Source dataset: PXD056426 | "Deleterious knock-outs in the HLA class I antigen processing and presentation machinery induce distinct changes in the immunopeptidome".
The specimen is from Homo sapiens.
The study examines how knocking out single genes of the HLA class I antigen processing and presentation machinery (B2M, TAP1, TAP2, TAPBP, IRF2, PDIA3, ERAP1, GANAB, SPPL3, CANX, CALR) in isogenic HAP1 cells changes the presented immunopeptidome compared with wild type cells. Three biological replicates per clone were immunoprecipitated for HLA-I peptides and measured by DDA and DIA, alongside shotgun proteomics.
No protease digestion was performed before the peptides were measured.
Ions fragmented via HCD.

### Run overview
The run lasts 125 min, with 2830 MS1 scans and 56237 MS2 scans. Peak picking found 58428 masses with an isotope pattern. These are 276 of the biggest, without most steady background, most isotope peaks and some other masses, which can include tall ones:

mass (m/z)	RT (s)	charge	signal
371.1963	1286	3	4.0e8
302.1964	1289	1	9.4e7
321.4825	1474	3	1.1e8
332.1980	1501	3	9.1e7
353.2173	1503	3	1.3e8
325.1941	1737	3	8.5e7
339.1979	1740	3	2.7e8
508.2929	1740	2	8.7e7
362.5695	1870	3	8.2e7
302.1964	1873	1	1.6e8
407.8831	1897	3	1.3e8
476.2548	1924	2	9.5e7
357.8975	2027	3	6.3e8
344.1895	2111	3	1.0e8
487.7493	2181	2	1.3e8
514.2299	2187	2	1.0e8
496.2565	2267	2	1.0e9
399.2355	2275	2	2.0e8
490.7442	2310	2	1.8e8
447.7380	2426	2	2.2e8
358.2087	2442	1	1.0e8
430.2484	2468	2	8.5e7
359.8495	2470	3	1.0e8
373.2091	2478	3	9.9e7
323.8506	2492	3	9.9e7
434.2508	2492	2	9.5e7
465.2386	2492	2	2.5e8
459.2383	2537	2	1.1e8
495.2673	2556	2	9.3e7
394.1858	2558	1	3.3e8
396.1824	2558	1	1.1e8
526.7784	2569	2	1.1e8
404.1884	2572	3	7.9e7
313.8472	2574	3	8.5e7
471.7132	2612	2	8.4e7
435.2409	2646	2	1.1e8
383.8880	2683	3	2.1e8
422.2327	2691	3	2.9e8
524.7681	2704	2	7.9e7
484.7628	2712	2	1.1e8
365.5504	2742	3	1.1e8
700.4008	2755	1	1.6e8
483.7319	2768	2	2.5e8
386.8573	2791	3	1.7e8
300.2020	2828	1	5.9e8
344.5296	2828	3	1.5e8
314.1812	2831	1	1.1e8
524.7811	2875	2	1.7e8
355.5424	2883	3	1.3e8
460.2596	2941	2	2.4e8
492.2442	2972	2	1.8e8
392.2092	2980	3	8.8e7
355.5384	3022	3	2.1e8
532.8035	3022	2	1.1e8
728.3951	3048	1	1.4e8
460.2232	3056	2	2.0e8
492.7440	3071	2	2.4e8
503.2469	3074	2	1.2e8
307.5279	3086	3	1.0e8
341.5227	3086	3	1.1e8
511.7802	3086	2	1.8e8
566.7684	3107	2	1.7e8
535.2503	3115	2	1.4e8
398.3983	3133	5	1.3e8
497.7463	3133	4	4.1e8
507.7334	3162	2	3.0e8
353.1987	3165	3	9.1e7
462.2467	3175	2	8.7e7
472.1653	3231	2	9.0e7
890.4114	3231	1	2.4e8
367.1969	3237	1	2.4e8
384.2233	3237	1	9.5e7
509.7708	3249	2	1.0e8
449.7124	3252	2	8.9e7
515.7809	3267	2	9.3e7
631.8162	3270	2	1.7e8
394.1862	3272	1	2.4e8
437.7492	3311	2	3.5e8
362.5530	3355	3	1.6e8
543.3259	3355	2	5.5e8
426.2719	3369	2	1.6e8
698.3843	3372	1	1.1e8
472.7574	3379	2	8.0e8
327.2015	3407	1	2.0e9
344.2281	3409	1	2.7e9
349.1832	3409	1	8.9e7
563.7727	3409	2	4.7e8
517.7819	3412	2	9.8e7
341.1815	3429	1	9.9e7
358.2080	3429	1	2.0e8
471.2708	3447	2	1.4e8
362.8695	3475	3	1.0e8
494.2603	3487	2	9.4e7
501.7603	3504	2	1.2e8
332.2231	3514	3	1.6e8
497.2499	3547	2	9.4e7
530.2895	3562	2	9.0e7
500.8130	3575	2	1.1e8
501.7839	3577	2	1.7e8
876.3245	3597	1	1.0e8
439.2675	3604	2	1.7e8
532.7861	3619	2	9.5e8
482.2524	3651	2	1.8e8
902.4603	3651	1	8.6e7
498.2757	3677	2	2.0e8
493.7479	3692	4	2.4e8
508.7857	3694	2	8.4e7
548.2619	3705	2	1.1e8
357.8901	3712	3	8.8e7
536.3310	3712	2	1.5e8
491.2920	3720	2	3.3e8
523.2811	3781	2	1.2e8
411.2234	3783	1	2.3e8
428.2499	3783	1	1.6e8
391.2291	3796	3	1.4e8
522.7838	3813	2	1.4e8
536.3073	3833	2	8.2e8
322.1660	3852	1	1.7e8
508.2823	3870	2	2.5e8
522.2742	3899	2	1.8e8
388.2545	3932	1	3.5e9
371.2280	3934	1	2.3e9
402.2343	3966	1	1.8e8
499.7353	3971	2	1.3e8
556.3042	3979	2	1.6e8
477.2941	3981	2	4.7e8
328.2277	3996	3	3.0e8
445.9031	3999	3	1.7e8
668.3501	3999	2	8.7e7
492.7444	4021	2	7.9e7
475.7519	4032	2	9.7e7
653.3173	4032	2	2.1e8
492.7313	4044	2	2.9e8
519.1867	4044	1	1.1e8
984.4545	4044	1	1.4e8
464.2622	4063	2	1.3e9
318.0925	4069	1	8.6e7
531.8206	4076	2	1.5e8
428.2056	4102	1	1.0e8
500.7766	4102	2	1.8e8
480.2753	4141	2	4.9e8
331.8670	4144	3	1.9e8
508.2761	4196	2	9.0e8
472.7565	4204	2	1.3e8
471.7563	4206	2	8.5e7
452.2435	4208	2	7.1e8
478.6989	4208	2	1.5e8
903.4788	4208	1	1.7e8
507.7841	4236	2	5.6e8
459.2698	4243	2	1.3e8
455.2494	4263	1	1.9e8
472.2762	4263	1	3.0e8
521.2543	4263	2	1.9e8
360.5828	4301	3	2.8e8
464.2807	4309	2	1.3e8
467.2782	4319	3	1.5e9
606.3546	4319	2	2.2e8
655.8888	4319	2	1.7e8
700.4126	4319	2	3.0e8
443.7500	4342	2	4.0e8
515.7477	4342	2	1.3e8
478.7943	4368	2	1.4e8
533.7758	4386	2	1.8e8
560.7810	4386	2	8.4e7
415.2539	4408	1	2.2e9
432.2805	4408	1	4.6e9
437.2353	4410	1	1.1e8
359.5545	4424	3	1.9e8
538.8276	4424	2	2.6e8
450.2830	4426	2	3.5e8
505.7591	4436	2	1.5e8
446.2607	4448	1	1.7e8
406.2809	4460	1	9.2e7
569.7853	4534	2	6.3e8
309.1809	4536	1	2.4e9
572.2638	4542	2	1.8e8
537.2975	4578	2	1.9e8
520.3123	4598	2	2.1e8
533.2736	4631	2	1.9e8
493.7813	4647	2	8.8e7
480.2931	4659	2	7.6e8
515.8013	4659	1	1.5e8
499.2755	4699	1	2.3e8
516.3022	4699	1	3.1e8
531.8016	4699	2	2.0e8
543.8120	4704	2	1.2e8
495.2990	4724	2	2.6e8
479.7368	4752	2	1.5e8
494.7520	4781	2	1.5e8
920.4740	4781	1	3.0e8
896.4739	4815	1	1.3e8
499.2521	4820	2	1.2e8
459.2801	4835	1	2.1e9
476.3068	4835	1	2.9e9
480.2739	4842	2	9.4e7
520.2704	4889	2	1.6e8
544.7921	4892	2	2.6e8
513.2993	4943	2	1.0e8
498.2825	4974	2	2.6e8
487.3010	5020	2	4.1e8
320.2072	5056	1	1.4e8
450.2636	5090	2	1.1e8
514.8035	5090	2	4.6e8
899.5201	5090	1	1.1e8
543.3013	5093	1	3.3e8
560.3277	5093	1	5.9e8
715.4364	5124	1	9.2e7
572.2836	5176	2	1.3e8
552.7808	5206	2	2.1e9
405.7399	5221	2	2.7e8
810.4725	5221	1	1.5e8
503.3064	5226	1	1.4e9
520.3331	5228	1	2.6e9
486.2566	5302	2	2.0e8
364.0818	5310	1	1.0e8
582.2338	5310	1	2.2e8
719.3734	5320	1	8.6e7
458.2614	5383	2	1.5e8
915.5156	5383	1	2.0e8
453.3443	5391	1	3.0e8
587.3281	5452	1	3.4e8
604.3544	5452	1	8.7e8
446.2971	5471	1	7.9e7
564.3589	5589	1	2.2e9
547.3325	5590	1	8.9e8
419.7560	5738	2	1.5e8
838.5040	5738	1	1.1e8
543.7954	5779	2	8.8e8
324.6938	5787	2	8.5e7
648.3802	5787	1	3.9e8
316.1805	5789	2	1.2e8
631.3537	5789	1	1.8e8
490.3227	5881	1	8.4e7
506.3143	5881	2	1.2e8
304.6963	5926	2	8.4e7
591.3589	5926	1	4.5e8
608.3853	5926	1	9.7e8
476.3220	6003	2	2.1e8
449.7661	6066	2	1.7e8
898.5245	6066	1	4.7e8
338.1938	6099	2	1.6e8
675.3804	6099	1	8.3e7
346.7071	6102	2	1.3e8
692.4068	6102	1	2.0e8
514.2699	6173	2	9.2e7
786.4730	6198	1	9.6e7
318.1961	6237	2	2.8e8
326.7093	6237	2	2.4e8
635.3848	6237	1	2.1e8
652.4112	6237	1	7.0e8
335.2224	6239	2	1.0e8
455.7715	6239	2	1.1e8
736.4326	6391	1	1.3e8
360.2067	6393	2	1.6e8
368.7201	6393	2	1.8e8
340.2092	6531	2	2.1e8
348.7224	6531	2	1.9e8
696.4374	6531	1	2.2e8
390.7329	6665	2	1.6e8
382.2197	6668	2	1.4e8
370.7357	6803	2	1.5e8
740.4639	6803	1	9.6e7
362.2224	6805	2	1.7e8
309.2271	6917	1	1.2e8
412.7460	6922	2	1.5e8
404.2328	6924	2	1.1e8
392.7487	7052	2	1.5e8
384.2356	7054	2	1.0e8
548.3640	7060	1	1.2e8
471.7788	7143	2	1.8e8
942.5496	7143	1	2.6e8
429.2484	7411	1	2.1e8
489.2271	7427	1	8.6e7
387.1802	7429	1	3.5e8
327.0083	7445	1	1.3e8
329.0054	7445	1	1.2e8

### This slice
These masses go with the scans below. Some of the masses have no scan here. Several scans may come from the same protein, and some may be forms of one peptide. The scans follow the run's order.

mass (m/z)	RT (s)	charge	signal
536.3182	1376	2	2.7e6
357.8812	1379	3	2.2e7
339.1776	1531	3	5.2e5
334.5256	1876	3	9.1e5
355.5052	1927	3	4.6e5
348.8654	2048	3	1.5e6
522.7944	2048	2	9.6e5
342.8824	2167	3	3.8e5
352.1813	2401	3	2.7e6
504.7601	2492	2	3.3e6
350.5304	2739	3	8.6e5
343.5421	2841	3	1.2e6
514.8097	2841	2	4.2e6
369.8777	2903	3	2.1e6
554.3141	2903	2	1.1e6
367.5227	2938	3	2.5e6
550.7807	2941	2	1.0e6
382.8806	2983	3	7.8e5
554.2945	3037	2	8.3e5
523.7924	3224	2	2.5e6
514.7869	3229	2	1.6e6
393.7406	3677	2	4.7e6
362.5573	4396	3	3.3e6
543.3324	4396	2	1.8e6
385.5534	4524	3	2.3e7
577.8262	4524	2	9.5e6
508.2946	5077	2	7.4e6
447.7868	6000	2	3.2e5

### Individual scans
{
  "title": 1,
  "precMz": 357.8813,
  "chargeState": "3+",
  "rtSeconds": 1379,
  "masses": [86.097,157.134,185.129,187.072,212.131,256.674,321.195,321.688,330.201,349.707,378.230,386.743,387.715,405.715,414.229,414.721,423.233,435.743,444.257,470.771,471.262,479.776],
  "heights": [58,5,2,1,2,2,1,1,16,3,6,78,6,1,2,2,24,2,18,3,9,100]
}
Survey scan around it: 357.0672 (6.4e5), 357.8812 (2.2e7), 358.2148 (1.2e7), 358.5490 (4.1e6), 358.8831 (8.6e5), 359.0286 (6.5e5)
Match: IADARRKEL (very high, 99%)
Protein: ATP-dependent DNA/RNA helicase DHX36 (DHX36, Q9H2U1)
Interpreted peaks: 86.10: immonium L/I, 157.13: a2, 185.13: b2, 187.07: internal AD, 378.23: y6-NH3 2+, 386.74: y6 2+, 435.74: y7-NH3 2+, 444.26: y7 2+, 470.77: b8 2+, 471.26: y8-NH3 2+, 479.78: y8 2+

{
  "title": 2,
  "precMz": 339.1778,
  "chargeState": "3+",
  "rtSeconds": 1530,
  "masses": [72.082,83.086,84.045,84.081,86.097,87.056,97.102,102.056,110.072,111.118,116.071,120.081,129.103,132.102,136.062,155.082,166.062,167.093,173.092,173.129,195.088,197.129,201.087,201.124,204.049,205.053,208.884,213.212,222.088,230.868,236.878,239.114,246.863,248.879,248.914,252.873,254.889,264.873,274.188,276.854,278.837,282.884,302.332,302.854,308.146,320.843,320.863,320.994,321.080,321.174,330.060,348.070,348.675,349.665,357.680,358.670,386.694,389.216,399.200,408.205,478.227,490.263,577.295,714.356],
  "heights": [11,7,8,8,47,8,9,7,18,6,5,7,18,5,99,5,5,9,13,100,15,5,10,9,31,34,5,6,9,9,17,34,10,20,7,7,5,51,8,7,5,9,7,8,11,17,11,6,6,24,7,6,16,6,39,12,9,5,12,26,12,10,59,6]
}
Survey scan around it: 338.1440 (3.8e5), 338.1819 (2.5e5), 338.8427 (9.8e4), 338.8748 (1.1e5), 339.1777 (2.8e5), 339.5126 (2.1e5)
Match: SLTHSTDRV (very high, 99%)
Protein: Palladin (PALLD, Q8WX93)
Interpreted peaks: 72.08: immonium V, 86.10: immonium L/I, 110.07: immonium H, 173.13: a2, 201.12: b2, 274.19: y2, 348.68: y6-H2O 2+, 357.68: y6 2+, 389.22: y3, 399.20: y7-H2O 2+, 408.21: y7 2+, 490.26: y4, 577.30: y5, 714.36: y6

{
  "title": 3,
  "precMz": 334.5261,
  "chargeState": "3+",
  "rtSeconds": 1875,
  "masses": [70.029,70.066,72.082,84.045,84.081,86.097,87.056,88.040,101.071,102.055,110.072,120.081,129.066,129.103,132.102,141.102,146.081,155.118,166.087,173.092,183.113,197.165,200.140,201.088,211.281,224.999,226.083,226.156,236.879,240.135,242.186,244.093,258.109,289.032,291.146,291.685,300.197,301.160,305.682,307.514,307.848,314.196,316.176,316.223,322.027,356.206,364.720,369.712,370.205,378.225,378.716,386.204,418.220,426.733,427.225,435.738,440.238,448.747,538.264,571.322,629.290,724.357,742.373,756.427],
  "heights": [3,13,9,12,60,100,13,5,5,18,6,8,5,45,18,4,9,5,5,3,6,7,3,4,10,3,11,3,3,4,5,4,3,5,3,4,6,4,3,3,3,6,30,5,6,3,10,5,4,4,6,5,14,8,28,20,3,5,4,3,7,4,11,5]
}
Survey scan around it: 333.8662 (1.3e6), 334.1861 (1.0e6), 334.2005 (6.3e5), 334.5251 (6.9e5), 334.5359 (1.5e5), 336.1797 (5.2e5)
Match: KLKEGAENL (low, 50%); alternatively KIKEGAENL (low, 50%)
Leucine and isoleucine cannot be told apart here.
Protein: Serine/threonine-protein kinase N1 (PKN1, Q16512) (or a close relative)
Interpreted peaks (best match): 84.05: immonium E-H2O, 84.08: immonium K-NH3, 86.10: immonium L/I, 87.06: immonium N, 102.06: immonium E, 132.10: y1, 242.19: b2, 258.11: internal EGA, 305.68: b6-NH3 2+, 314.20: b6 2+, 369.71: b7-H2O 2+, 370.21: b7-NH3 2+, 378.72: b7 2+, 386.20: internal KEGA, 426.73: b8-H2O 2+, 427.23: b8-NH3 2+, 435.74: b8 2+, 742.37: y7-H2O, 756.43: b7

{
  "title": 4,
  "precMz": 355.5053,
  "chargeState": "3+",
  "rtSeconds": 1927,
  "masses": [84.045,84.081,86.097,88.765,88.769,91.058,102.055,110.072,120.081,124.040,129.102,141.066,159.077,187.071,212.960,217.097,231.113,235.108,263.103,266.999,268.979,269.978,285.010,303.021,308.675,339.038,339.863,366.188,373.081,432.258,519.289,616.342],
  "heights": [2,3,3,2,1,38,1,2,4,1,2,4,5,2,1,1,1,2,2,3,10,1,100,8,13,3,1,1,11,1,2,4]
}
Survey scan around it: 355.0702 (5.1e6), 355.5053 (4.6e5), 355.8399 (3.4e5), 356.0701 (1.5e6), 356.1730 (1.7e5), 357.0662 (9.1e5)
Match: GEFDPSKER (high, 90%)
Protein: Coiled-coil domain-containing protein 106 (CCDC106, Q9BWC9)
Interpreted peaks: 84.05: immonium E-H2O, 84.08: immonium K-NH3, 102.06: immonium E, 120.08: immonium F, 159.08: a2, 187.07: b2, 308.68: y5 2+, 366.19: y6 2+, 432.26: y3, 519.29: y4, 616.34: y5

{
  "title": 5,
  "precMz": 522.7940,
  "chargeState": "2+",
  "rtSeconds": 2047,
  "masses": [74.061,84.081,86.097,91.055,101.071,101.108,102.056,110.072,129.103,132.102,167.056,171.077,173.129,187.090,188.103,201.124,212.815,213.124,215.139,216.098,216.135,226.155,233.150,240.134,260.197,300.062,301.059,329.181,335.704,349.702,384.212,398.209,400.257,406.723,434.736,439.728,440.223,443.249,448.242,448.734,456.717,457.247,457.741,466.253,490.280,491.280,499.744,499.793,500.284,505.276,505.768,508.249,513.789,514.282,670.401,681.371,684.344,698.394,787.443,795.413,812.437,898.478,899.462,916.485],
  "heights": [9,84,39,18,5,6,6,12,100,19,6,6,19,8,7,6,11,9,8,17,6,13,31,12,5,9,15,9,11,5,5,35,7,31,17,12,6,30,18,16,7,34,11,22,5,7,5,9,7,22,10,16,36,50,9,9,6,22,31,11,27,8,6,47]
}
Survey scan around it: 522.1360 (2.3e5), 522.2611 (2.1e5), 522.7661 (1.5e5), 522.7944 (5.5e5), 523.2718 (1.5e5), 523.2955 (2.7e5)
Match: KENRGINTL (very high, 99%)
Protein: Kinesin-like protein KIF11 (KIF11, P52732)
Interpreted peaks: 74.06: immonium T, 84.08: immonium K-NH3, 86.10: immonium L/I, 101.11: a1, 102.06: immonium E, 132.10: y1, 188.10: internal NT-CO, 215.14: y2-H2O, 216.10: internal NT, 233.15: y2, 240.13: b2-H2O, 329.18: y3-H2O, 349.70: b6 2+, 398.21: b7-NH3 2+, 406.72: b7 2+, 443.25: y4-NH3, 448.24: b8-H2O 2+, 448.73: b8-NH3 2+, 457.25: b8 2+, 513.79: precursor-H2O 2+, 514.28: precursor-NH3 2+, 670.40: a6, 681.37: b6-NH3, 698.39: b6, 787.44: y7, 795.41: b7-NH3, 812.44: b7, 898.48: y8-H2O, 899.46: y8-NH3, 916.49: y8

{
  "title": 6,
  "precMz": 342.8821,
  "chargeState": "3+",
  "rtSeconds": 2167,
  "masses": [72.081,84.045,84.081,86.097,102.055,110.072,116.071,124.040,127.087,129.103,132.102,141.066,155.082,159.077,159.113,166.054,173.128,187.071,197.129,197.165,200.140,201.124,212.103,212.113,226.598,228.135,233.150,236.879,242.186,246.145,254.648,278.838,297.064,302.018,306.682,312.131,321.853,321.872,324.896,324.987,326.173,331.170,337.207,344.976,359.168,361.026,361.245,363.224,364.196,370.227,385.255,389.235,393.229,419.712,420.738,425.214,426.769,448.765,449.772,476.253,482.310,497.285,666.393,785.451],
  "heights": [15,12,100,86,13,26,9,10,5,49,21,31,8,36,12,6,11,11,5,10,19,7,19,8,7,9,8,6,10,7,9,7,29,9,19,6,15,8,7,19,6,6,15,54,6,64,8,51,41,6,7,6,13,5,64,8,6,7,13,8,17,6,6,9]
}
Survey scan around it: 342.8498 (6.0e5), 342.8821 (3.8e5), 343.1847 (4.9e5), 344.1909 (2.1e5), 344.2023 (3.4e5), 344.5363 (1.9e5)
Match: KLSSHLKTL (very high, 99%)
Protein: Protein TANC2 (TANC2, Q9HCD6)
Interpreted peaks: 84.08: immonium K-NH3, 86.10: immonium L/I, 110.07: immonium H, 132.10: y1, 233.15: y2, 242.19: b2, 337.21: precursor-NH3 3+, 361.25: y3, 389.24: b7-NH3 2+, 393.23: y7 2+, 449.77: y8 2+, 666.39: b6, 785.45: y7

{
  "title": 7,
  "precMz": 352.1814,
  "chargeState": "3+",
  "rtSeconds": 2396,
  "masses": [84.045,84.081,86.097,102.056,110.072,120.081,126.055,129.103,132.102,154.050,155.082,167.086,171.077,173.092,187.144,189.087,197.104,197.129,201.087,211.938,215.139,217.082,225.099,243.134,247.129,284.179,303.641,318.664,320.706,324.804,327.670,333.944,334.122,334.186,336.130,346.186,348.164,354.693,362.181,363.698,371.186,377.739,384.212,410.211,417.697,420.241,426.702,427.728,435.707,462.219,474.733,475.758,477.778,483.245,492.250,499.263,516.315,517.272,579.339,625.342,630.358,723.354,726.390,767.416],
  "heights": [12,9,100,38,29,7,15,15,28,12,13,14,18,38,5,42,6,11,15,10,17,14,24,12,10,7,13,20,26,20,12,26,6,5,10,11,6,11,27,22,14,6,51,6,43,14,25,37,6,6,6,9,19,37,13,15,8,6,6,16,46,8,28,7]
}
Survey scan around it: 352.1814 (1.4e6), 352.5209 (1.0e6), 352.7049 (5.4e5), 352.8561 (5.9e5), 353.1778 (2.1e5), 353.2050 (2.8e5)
Match: AESHNRIDL (very high, 99%)
Protein: Kelch-like protein 8 (KLHL8, Q9P2G9)
Interpreted peaks: 84.05: immonium E-H2O, 86.10: immonium L/I, 102.06: immonium E, 110.07: immonium H, 132.10: y1, 173.09: a2, 201.09: b2, 247.13: y2, 348.16: b6 2+, 384.21: y6 2+, 427.73: y7 2+, 462.22: b8 2+, 483.25: y8-H2O 2+, 492.25: y8 2+, 499.26: internal NRID, 516.32: y4, 630.36: y5, 767.42: y6

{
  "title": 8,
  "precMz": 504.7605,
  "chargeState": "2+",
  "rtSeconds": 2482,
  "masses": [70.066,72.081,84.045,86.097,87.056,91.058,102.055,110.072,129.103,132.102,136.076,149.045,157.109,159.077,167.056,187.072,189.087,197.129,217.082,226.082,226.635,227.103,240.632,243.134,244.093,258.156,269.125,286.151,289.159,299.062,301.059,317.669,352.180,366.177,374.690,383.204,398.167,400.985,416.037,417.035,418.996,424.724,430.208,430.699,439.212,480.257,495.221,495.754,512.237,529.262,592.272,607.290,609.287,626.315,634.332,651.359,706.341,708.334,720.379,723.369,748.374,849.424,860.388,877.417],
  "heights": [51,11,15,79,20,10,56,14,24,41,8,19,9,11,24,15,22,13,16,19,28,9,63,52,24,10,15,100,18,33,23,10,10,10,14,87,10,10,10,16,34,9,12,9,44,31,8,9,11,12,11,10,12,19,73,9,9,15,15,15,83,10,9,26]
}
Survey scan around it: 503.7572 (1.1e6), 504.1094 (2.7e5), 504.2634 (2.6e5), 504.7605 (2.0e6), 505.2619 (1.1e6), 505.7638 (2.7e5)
Match: REPPPGNEL (very high, 99%)
Protein: Erythroferrone (ERFE, Q4G0M1)
Interpreted peaks: 70.07: immonium P, 84.05: immonium E-H2O, 86.10: immonium L/I, 87.06: immonium N, 102.06: immonium E, 132.10: y1, 226.08: internal NE-H2O, 227.10: internal EP, 240.63: b4 2+, 243.13: y2-H2O, 244.09: internal NE, 258.16: a2, 269.13: b2-NH3, 286.15: b2, 289.16: b5 2+, 317.67: b6 2+, 366.18: b3-NH3, 374.69: b7 2+, 383.20: b3, 398.17: internal PGNE, 430.21: b8-H2O 2+, 430.70: b8-NH3 2+, 439.21: b8 2+, 480.26: b4, 495.22: internal PPGNE, 495.75: precursor-H2O 2+, 512.24: y5-NH3, 529.26: y5, 592.27: internal PPPGNE, 609.29: y6-NH3, 626.32: y6, 634.33: b6, 706.34: y7-NH3, 720.38: a7, 723.37: y7, 748.37: b7, 849.42: a8, 860.39: b8-NH3, 877.42: b8

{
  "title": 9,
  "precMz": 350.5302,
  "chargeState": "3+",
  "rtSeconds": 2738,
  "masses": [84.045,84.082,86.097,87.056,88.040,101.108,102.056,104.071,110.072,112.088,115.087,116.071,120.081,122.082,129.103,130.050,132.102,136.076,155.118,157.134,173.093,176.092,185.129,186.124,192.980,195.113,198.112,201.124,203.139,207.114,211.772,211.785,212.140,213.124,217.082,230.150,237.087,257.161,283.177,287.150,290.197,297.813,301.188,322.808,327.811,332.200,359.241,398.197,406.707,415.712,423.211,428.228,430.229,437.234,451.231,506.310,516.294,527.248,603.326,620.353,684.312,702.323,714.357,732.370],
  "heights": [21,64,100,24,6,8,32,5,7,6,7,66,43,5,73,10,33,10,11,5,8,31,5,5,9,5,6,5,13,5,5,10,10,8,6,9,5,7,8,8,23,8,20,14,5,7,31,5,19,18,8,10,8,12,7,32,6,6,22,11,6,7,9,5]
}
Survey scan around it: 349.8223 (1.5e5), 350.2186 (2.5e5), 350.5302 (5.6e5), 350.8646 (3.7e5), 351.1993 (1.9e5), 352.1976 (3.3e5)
Match: KTAENFRAL (very high, 99%)
Protein: Peptidyl-prolyl cis-trans isomerase A (PPIA, P62937) (or a close relative)
Interpreted peaks: 84.05: immonium E-H2O, 84.08: immonium K-NH3, 86.10: immonium L/I, 87.06: immonium N, 101.11: a1, 102.06: immonium E, 112.09: immonium R-NH3, 120.08: immonium F, 132.10: y1, 185.13: y2-H2O, 203.14: y2, 212.14: b2-H2O, 213.12: b2-NH3, 230.15: b2, 283.18: b3-H2O, 301.19: b3, 359.24: y3, 415.71: b7-NH3 2+, 430.23: b4, 451.23: b8-NH3 2+, 506.31: y4, 527.25: b5-NH3, 603.33: y5-NH3, 620.35: y5, 732.37: y6-NH3

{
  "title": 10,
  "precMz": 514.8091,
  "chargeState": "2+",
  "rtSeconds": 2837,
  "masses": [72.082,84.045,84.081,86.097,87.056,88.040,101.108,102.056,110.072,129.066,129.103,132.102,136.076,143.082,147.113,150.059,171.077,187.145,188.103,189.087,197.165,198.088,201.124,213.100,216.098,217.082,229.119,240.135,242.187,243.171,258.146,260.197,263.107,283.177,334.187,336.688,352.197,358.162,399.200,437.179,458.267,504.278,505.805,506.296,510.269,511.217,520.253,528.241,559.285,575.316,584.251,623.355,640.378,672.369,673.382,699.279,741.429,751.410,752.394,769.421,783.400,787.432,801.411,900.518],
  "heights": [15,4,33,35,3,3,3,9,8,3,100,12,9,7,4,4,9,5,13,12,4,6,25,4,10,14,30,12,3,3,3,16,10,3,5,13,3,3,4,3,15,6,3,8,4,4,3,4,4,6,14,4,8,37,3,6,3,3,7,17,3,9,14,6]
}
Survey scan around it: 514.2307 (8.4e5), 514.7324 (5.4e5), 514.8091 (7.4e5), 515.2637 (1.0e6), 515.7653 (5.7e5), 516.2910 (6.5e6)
Match: KLNGNLEKI (very high, 99%)
Protein: Kinesin-like protein KIF11 (KIF11, P52732)
Interpreted peaks: 84.05: immonium E-H2O, 84.08: immonium K-NH3, 86.10: immonium L/I, 87.06: immonium N, 101.11: a1, 102.06: immonium E, 132.10: y1, 242.19: b2, 243.17: y2-NH3, 260.20: y2, 399.20: internal LNGN, 505.81: precursor-H2O 2+, 506.30: precursor-NH3 2+, 510.27: b5-NH3, 623.36: b6-NH3, 640.38: b6, 741.43: a7, 751.41: b7-H2O, 752.39: b7-NH3, 769.42: b7, 787.43: y7, 900.52: y8
Probable second peptide in the scan: VEEPASERL (2+), giving 229.12: b2, 358.16: b3, 504.28: y4, 575.32: y5, 672.37: y6, 801.41: y7

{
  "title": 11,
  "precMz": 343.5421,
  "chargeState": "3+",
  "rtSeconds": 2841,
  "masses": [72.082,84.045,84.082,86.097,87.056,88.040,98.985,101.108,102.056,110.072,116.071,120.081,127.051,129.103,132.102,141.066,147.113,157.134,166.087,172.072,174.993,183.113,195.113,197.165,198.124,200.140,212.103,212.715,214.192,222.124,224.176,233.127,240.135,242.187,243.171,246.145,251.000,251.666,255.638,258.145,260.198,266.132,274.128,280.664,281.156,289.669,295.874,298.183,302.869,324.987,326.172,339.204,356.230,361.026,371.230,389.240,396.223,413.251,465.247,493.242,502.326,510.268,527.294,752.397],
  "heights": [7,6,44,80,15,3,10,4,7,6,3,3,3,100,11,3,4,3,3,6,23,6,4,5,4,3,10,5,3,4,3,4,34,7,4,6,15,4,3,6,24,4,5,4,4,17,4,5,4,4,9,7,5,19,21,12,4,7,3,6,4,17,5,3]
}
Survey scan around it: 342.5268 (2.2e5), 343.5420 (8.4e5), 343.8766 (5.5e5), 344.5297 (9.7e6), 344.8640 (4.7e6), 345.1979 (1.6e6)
Same neutral mass as scan 10, in a different charge state and at about the same time. Shared peaks include that scan's b2, y1 and y2.
Match: KLNGNLEKI (very high, 99%)
Protein: Kinesin-like protein KIF11 (KIF11, P52732)
Interpreted peaks: 84.05: immonium E-H2O, 84.08: immonium K-NH3, 86.10: immonium L/I, 87.06: immonium N, 101.11: a1, 102.06: immonium E, 132.10: y1, 198.12: b4-H2O 2+, 214.19: a2, 224.18: b2-H2O, 242.19: b2, 243.17: y2-NH3, 251.67: y4 2+, 255.64: b5-NH3 2+, 260.20: y2, 339.20: b3-NH3, 356.23: b3, 371.23: y3-H2O, 389.24: y3, 396.22: b4-NH3, 413.25: b4, 502.33: y4, 510.27: b5-NH3, 527.29: b5, 752.40: b7-NH3

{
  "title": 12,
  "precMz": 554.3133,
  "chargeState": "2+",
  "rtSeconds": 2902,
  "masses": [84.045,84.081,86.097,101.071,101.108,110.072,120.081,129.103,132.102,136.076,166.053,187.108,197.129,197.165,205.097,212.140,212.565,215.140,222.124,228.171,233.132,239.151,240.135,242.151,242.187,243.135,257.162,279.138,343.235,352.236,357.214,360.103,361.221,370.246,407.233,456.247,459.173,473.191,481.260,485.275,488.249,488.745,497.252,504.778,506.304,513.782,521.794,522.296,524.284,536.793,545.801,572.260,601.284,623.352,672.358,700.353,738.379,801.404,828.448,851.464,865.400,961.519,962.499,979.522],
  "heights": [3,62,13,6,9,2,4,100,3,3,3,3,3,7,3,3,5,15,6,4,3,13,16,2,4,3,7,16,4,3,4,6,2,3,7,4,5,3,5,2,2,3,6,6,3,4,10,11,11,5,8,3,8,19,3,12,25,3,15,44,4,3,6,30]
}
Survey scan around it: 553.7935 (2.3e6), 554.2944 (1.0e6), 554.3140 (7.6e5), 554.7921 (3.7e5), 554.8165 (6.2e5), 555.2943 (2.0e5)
Match: KQIDVYRSV (very high, 99%)
Protein: Kinesin-like protein KIF11 (KIF11, P52732)
Interpreted peaks: 84.05: immonium Q-NH3, 84.08: immonium K-NH3, 86.10: immonium L/I, 101.07: immonium Q, 101.11: a1, 136.08: immonium Y, 187.11: y2-H2O, 239.15: b2-H2O, 240.14: b2-NH3, 257.16: b2, 352.24: b3-H2O, 361.22: y3, 370.25: b3, 456.25: internal QIDV, 481.26: y8-H2O 2+, 485.28: b4, 524.28: y4, 545.80: precursor-NH3 2+, 623.35: y5, 738.38: y6, 851.46: y7, 961.52: y8-H2O, 962.50: y8-NH3, 979.52: y8
Probable second peptide in the scan: KLDEDVKM(+15.99)I (2+), giving 132.10: y1, 242.19: b2, 279.14: y2, 357.21: b3, 407.23: y3, 506.30: y4, 601.28: b5, 700.35: b6, 828.45: b7, 865.40: y7

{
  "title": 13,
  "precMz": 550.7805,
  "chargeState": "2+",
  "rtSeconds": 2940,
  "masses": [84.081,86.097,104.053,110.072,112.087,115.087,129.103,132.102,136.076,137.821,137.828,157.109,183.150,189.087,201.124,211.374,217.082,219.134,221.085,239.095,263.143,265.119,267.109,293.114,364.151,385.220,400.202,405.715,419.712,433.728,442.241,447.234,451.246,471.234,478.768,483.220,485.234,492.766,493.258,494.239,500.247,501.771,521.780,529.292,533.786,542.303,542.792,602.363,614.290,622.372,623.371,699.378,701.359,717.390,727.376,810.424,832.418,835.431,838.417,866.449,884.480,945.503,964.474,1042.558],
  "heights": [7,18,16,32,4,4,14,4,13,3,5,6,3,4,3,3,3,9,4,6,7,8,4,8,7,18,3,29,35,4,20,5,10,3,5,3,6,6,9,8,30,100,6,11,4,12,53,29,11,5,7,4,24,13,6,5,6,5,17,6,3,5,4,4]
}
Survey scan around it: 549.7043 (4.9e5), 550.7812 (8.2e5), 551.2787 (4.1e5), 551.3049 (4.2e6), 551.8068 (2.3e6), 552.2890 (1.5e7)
Match: SESRIQHML (high, 95%)
Protein: Suppressor of fused homolog (SUFU, Q9UMX1)
Interpreted peaks: 86.10: immonium L/I, 104.05: immonium M, 110.07: immonium H, 112.09: immonium R-NH3, 132.10: y1, 189.09: a2, 217.08: b2, 263.14: y2, 400.20: y3, 419.71: b7 2+, 485.23: b8 2+, 701.36: b6, 810.42: a7, 838.42: b7, 884.48: y7
Probable second peptide in the scan: RLDDNIRTV (2+), giving 219.13: y2, 385.22: b3, 500.25: b4, 602.36: y5, 614.29: b5, 717.39: y6, 727.38: b6, 832.42: y7, 945.50: y8

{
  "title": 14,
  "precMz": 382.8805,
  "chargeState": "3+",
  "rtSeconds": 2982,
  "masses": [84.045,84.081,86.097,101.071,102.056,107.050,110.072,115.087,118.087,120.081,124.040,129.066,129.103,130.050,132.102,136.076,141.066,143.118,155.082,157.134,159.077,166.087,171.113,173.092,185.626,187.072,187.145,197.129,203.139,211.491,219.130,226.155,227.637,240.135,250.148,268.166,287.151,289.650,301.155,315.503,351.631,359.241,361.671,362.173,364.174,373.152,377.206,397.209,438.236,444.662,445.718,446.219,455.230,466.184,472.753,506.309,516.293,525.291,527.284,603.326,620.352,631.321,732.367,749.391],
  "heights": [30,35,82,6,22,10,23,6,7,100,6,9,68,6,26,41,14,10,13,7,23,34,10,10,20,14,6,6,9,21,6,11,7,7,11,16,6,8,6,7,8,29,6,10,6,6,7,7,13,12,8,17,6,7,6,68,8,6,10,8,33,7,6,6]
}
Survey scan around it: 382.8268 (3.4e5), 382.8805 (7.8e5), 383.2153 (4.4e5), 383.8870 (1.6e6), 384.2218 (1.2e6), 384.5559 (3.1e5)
Compared with scan 9, this peptide measures about 97.05 Da heavier. Shared peaks include that scan's y1, y2, y3, y4 and y5. Moved by the same mass: that scan's b4 to 527.28 (b5 here).
Match: PKTAENFRAL (very high, 99%)
Protein: Peptidyl-prolyl cis-trans isomerase A (PPIA, P62937) (or a close relative)
Interpreted peaks: 84.05: immonium E-H2O, 84.08: immonium K-NH3, 86.10: immonium L/I, 102.06: immonium E, 120.08: immonium F, 132.10: y1, 203.14: y2, 226.16: b2, 359.24: y3, 377.21: precursor-NH3 3+, 472.75: b8 2+, 506.31: y4, 525.29: y9 2+, 527.28: b5, 603.33: y5-NH3, 620.35: y5, 732.37: y6-NH3, 749.39: y6

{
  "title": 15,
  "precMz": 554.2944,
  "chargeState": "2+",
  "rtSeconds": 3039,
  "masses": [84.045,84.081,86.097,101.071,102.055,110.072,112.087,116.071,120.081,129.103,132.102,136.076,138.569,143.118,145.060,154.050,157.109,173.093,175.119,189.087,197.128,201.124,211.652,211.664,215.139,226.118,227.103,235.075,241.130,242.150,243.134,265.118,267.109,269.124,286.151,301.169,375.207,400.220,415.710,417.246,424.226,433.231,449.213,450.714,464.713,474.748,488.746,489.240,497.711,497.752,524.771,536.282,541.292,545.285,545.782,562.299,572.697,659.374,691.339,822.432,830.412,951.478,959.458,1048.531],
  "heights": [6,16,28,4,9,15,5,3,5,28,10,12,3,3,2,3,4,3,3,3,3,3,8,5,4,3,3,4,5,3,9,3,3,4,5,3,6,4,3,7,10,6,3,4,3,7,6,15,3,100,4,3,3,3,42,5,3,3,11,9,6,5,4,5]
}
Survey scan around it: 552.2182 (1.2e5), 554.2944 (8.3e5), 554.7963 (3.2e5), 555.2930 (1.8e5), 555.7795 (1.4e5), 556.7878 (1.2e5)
Match: REYLEREL (very high, 99%)
Protein: 5'-3' exoribonuclease 2 (XRN2, Q9H0D6)
Interpreted peaks: 84.05: immonium E-H2O, 86.10: immonium L/I, 102.06: immonium E, 112.09: immonium R-NH3, 132.10: y1, 136.08: immonium Y, 243.13: y2-H2O, 269.12: b2-NH3, 286.15: b2, 400.22: y3-NH3, 415.71: b6-NH3 2+, 417.25: y3, 424.23: b6 2+, 449.21: b3, 488.75: b7 2+, 545.29: precursor-H2O 2+, 545.78: precursor-NH3 2+, 562.30: b4, 659.37: y5, 691.34: b5, 822.43: y6, 830.41: b6-NH3, 951.48: y7, 959.46: b7-NH3

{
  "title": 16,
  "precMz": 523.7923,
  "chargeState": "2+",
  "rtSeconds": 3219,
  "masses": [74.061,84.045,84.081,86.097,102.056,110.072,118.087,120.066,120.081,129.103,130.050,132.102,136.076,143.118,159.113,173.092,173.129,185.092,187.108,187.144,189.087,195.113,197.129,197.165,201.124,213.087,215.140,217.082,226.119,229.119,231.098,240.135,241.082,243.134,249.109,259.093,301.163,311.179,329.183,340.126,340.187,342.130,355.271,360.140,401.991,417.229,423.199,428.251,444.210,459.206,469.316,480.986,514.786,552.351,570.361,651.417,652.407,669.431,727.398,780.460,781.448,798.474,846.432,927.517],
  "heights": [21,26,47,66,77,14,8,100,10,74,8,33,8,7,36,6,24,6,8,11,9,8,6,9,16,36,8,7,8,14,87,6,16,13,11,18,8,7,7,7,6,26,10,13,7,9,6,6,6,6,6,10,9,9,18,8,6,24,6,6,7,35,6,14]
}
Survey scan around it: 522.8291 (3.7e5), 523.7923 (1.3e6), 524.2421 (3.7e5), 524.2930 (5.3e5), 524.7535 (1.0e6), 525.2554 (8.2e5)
Match: KLLNTVEET (very high, 99%)
Protein: Kinesin-like protein KIF11 (KIF11, P52732)
Interpreted peaks: 74.06: immonium T, 84.05: immonium E-H2O, 84.08: immonium K-NH3, 86.10: immonium L/I, 102.06: y1-H2O, 120.07: y1, 173.13: internal TV-CO, 201.12: internal TV, 229.12: internal VE, 231.10: y2-H2O, 241.08: internal EE-H2O, 249.11: y2, 259.09: internal EE, 329.18: internal LNT, 355.27: b3, 360.14: y3-H2O, 428.25: internal LNTV, 444.21: internal NTVE, 459.21: y4-H2O, 469.32: b4, 514.79: precursor-H2O 2+, 552.35: b5-H2O, 570.36: b5, 651.42: b6-H2O, 652.41: b6-NH3, 669.43: b6, 780.46: b7-H2O, 781.45: b7-NH3, 798.47: b7, 927.52: b8

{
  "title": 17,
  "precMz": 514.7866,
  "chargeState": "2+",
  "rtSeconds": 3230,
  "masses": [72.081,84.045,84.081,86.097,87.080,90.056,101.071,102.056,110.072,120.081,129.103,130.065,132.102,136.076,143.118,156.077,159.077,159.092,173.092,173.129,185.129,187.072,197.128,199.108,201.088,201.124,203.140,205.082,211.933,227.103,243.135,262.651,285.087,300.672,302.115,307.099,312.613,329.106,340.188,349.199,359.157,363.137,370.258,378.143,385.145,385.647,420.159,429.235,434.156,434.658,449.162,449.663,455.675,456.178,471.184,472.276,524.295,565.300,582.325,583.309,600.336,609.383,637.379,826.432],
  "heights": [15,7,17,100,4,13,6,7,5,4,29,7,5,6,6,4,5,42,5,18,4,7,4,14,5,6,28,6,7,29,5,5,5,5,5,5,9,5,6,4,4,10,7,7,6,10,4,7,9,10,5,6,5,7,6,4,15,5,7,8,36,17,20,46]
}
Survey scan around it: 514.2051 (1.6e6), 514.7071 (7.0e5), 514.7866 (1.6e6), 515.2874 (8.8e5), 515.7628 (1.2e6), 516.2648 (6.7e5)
Match: KLTEQPELA (very high, 99%)
Protein: Dihydrofolate reductase (DHFR, P00374)
Interpreted peaks: 84.05: immonium E-H2O, 84.08: immonium K-NH3, 86.10: immonium L/I, 90.06: y1, 101.07: immonium Q, 102.06: immonium E, 185.13: y2-H2O, 203.14: y2, 300.67: b5 2+, 340.19: internal PEL, 349.20: b6 2+, 359.16: internal TEQ, 429.24: y4, 472.28: b4, 582.33: b5-H2O, 583.31: b5-NH3, 600.34: b5, 826.43: b7

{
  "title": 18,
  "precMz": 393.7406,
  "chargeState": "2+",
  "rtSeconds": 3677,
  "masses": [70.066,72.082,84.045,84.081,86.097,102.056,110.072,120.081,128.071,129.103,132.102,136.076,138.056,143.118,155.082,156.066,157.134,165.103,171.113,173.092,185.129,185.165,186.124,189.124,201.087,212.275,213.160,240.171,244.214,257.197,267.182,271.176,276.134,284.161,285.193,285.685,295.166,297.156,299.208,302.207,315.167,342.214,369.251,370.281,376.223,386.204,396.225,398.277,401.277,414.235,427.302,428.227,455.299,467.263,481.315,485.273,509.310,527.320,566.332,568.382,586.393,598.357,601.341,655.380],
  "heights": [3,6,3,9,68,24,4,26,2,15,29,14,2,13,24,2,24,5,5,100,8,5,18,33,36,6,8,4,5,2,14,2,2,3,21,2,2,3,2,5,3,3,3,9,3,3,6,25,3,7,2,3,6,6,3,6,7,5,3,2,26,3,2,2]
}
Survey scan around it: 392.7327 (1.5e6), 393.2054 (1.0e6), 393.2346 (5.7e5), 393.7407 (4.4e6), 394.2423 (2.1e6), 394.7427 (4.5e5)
Match: AEGKVIGL (high, 85%)
Protein: Cell division cycle-associated protein 2 (CDCA2, Q69YH5)
Interpreted peaks: 72.08: immonium V, 84.05: immonium E-H2O, 84.08: immonium K-NH3, 86.10: immonium L/I, 102.06: immonium E, 132.10: y1, 171.11: y2-H2O, 173.09: a2, 185.17: internal VI-CO, 186.12: internal GK, 189.12: y2, 201.09: b2, 213.16: internal VI, 285.19: internal GKV, 297.16: internal EGK-H2O, 302.21: y3, 315.17: internal EGK, 386.20: b4, 398.28: internal GKVI, 401.28: y4, 414.24: internal EGKV, 467.26: b5-H2O, 485.27: b5, 586.39: y6, 598.36: b6, 655.38: b7

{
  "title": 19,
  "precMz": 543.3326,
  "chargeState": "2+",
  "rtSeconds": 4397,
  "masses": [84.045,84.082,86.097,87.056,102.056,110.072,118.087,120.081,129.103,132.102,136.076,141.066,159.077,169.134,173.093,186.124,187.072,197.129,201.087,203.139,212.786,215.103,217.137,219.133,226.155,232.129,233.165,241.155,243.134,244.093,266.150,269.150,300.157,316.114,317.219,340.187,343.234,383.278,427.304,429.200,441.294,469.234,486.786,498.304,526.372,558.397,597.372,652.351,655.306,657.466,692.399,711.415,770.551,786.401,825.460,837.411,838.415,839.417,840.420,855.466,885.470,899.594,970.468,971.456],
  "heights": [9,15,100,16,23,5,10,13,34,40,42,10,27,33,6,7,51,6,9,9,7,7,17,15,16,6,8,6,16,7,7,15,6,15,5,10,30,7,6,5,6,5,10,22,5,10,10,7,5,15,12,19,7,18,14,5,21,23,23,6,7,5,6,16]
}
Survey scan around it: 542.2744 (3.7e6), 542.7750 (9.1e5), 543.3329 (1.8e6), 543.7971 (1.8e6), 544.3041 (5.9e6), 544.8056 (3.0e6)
Match: GEELVKIGKL (very high, 99%)
Protein: Kinesin-like protein KIF11 (KIF11, P52732)
Interpreted peaks: 84.05: immonium E-H2O, 84.08: immonium K-NH3, 86.10: immonium L/I, 102.06: immonium E, 132.10: y1, 159.08: a2, 187.07: b2, 316.11: b3, 317.22: y3, 427.30: internal KIGK, 429.20: b4, 441.29: y8-H2O 2+, 558.40: y5, 657.47: y6, 770.55: y7, 899.59: y8

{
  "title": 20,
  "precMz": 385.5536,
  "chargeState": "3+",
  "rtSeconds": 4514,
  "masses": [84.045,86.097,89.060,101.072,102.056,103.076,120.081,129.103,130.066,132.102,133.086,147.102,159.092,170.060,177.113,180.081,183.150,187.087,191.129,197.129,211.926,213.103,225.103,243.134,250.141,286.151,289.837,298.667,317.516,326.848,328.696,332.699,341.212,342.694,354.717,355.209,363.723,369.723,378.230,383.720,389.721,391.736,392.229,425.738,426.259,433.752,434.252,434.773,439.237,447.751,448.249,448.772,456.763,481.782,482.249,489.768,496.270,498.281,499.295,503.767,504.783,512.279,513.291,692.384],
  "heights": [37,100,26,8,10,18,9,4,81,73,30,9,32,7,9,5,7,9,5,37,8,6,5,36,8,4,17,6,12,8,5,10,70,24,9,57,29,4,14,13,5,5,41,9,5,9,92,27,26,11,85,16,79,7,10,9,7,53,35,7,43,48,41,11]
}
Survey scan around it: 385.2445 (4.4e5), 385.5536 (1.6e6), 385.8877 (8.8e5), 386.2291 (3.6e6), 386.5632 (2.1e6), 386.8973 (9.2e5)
Match: REGRPIWQL (very high, 99%)
Protein: 3-hydroxy-3-methylglutaryl-coenzyme A reductase (HMGCR, P04035)
Interpreted peaks: 84.05: immonium E-H2O, 86.10: immonium L/I, 101.07: immonium Q, 102.06: immonium E, 132.10: y1, 159.09: immonium W, 243.13: y2-NH3, 250.14: b4 2+, 286.15: b2, 298.67: b5 2+, 355.21: b6 2+, 448.25: b7 2+, 482.25: b4-NH3, 503.77: b8-NH3 2+, 512.28: b8 2+, 692.38: b6-NH3

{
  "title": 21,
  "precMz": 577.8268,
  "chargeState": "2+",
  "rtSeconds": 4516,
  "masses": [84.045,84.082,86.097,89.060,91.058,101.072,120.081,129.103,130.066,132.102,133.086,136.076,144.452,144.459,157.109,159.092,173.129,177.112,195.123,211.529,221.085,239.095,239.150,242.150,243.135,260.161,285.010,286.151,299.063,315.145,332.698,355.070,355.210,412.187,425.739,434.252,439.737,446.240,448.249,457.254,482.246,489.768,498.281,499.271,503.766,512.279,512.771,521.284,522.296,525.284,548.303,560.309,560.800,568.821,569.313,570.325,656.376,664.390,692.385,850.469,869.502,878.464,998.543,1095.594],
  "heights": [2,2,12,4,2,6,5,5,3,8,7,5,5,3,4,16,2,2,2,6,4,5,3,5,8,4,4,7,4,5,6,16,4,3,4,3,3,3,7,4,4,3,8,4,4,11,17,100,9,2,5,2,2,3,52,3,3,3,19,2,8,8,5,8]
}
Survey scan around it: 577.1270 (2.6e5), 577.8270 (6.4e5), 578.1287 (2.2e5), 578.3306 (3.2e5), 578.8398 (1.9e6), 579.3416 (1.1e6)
The same neutral mass as scan 20, at another charge and at about the same time. The peaks in common include scan 20's b2, b6 2+, b7 2+, b8 2+ and y1.
Match: REGRPIWQL (very high, 99%)
Protein: 3-hydroxy-3-methylglutaryl-coenzyme A reductase (HMGCR, P04035)
Interpreted peaks: 84.05: immonium E-H2O, 86.10: immonium L/I, 101.07: immonium Q, 132.10: y1, 159.09: immonium W, 242.15: y2-H2O, 243.14: y2-NH3, 260.16: y2, 286.15: b2, 355.21: b6 2+, 439.74: b7-NH3 2+, 446.24: y3, 448.25: b7 2+, 482.25: b4-NH3, 499.27: b4, 503.77: b8-NH3 2+, 512.28: b8 2+, 525.28: internal PIWQ, 568.82: precursor-H2O 2+, 569.31: precursor-NH3 2+, 656.38: y5, 692.39: b6-NH3, 869.50: y7, 878.46: b7-NH3, 998.54: y8

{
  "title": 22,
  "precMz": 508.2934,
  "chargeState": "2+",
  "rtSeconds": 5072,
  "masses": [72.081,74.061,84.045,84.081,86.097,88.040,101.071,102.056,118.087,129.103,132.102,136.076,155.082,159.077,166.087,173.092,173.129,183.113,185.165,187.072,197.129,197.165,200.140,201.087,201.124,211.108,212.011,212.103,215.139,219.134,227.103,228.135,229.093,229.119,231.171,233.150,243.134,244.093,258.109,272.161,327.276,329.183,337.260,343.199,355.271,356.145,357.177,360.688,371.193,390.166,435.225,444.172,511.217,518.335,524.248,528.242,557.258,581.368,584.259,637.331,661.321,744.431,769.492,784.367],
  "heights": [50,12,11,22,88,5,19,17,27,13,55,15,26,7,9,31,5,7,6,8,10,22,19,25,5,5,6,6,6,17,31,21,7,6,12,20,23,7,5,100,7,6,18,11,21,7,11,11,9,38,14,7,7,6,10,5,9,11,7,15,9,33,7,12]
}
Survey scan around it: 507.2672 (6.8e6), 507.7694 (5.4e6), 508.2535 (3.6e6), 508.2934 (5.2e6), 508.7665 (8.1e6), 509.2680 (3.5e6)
Match: KLLPEYPGV (high, 95%)
Protein: Dihydrofolate reductase (DHFR, P00374) (or a close relative)
Interpreted peaks: 72.08: immonium V, 84.05: immonium E-H2O, 84.08: immonium K-NH3, 86.10: immonium L/I, 102.06: immonium E, 118.09: y1, 136.08: immonium Y, 272.16: y3, 327.28: a3, 337.26: b3-H2O, 355.27: b3, 390.17: internal PEY, 435.23: y4, 581.37: b5, 661.32: y6, 744.43: b6

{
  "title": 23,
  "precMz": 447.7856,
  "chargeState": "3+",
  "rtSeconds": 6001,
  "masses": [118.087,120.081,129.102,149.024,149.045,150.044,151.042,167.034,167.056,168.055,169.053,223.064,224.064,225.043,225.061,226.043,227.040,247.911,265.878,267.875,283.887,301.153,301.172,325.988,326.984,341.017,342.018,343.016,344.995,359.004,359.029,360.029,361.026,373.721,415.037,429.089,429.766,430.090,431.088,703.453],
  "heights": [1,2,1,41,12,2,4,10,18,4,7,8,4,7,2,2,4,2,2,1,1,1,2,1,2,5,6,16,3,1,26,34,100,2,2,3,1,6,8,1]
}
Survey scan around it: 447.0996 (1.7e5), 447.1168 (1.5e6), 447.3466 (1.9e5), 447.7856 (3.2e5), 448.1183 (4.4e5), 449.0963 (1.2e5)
Match: no peptide assigned

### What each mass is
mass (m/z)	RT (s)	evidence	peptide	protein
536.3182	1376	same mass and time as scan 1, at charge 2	IADARRKEL	DHX36
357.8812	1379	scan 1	IADARRKEL	DHX36
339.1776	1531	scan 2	SLTHSTDRV	PALLD
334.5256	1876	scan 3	KLKEGAENL (I or L uncertain)	PKN1 (or a close relative)
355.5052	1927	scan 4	GEFDPSKER	CCDC106
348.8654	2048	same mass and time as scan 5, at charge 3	KENRGINTL	KIF11
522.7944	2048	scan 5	KENRGINTL	KIF11
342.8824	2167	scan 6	KLSSHLKTL	TANC2
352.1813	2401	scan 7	AESHNRIDL	KLHL8
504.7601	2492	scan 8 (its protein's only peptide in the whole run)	REPPPGNEL	ERFE (rests on one peptide)
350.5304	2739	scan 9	KTAENFRAL	PPIA (or a close relative)
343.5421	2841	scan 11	KLNGNLEKI	KIF11
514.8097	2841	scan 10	KLNGNLEKI	KIF11
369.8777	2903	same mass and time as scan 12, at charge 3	KQIDVYRSV	KIF11
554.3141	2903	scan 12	KQIDVYRSV	KIF11
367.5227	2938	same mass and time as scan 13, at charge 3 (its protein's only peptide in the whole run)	SESRIQHML	SUFU (rests on one peptide)
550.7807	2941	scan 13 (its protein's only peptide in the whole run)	SESRIQHML	SUFU (rests on one peptide)
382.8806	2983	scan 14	PKTAENFRAL	PPIA (or a close relative)
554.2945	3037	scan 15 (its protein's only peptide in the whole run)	REYLEREL	XRN2 (rests on one peptide)
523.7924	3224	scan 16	KLLNTVEET	KIF11
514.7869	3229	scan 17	KLTEQPELA	DHFR
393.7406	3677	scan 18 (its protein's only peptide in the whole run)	AEGKVIGL	CDCA2 (rests on one peptide)
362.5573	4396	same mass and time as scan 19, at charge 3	GEELVKIGKL	KIF11
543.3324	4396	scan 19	GEELVKIGKL	KIF11
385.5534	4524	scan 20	REGRPIWQL	HMGCR
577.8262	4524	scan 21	REGRPIWQL	HMGCR
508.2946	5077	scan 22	KLLPEYPGV	DHFR (or a close relative)
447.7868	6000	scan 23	unknown	-

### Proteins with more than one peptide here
- Scans 5, 10, 11, 12, 16 and 19: 5 peptides of Kinesin-like protein KIF11 (KIF11, P52732). These scans cover residues 77-85, 252-261, 498-506, 803-811 and 1022-1030 of its 1056 residues.
- Scans 9 and 14: 2 peptides of Peptidyl-prolyl cis-trans isomerase A (PPIA, P62937). These scans cover residues 30-39 of its 165 residues. Each could also come from a close relative.
- Scans 17 and 22: 2 peptides of Dihydrofolate reductase (DHFR, P00374). These scans cover residues 99-107 and 158-166 of its 187 residues. 1 of the peptides could also come from a close relative.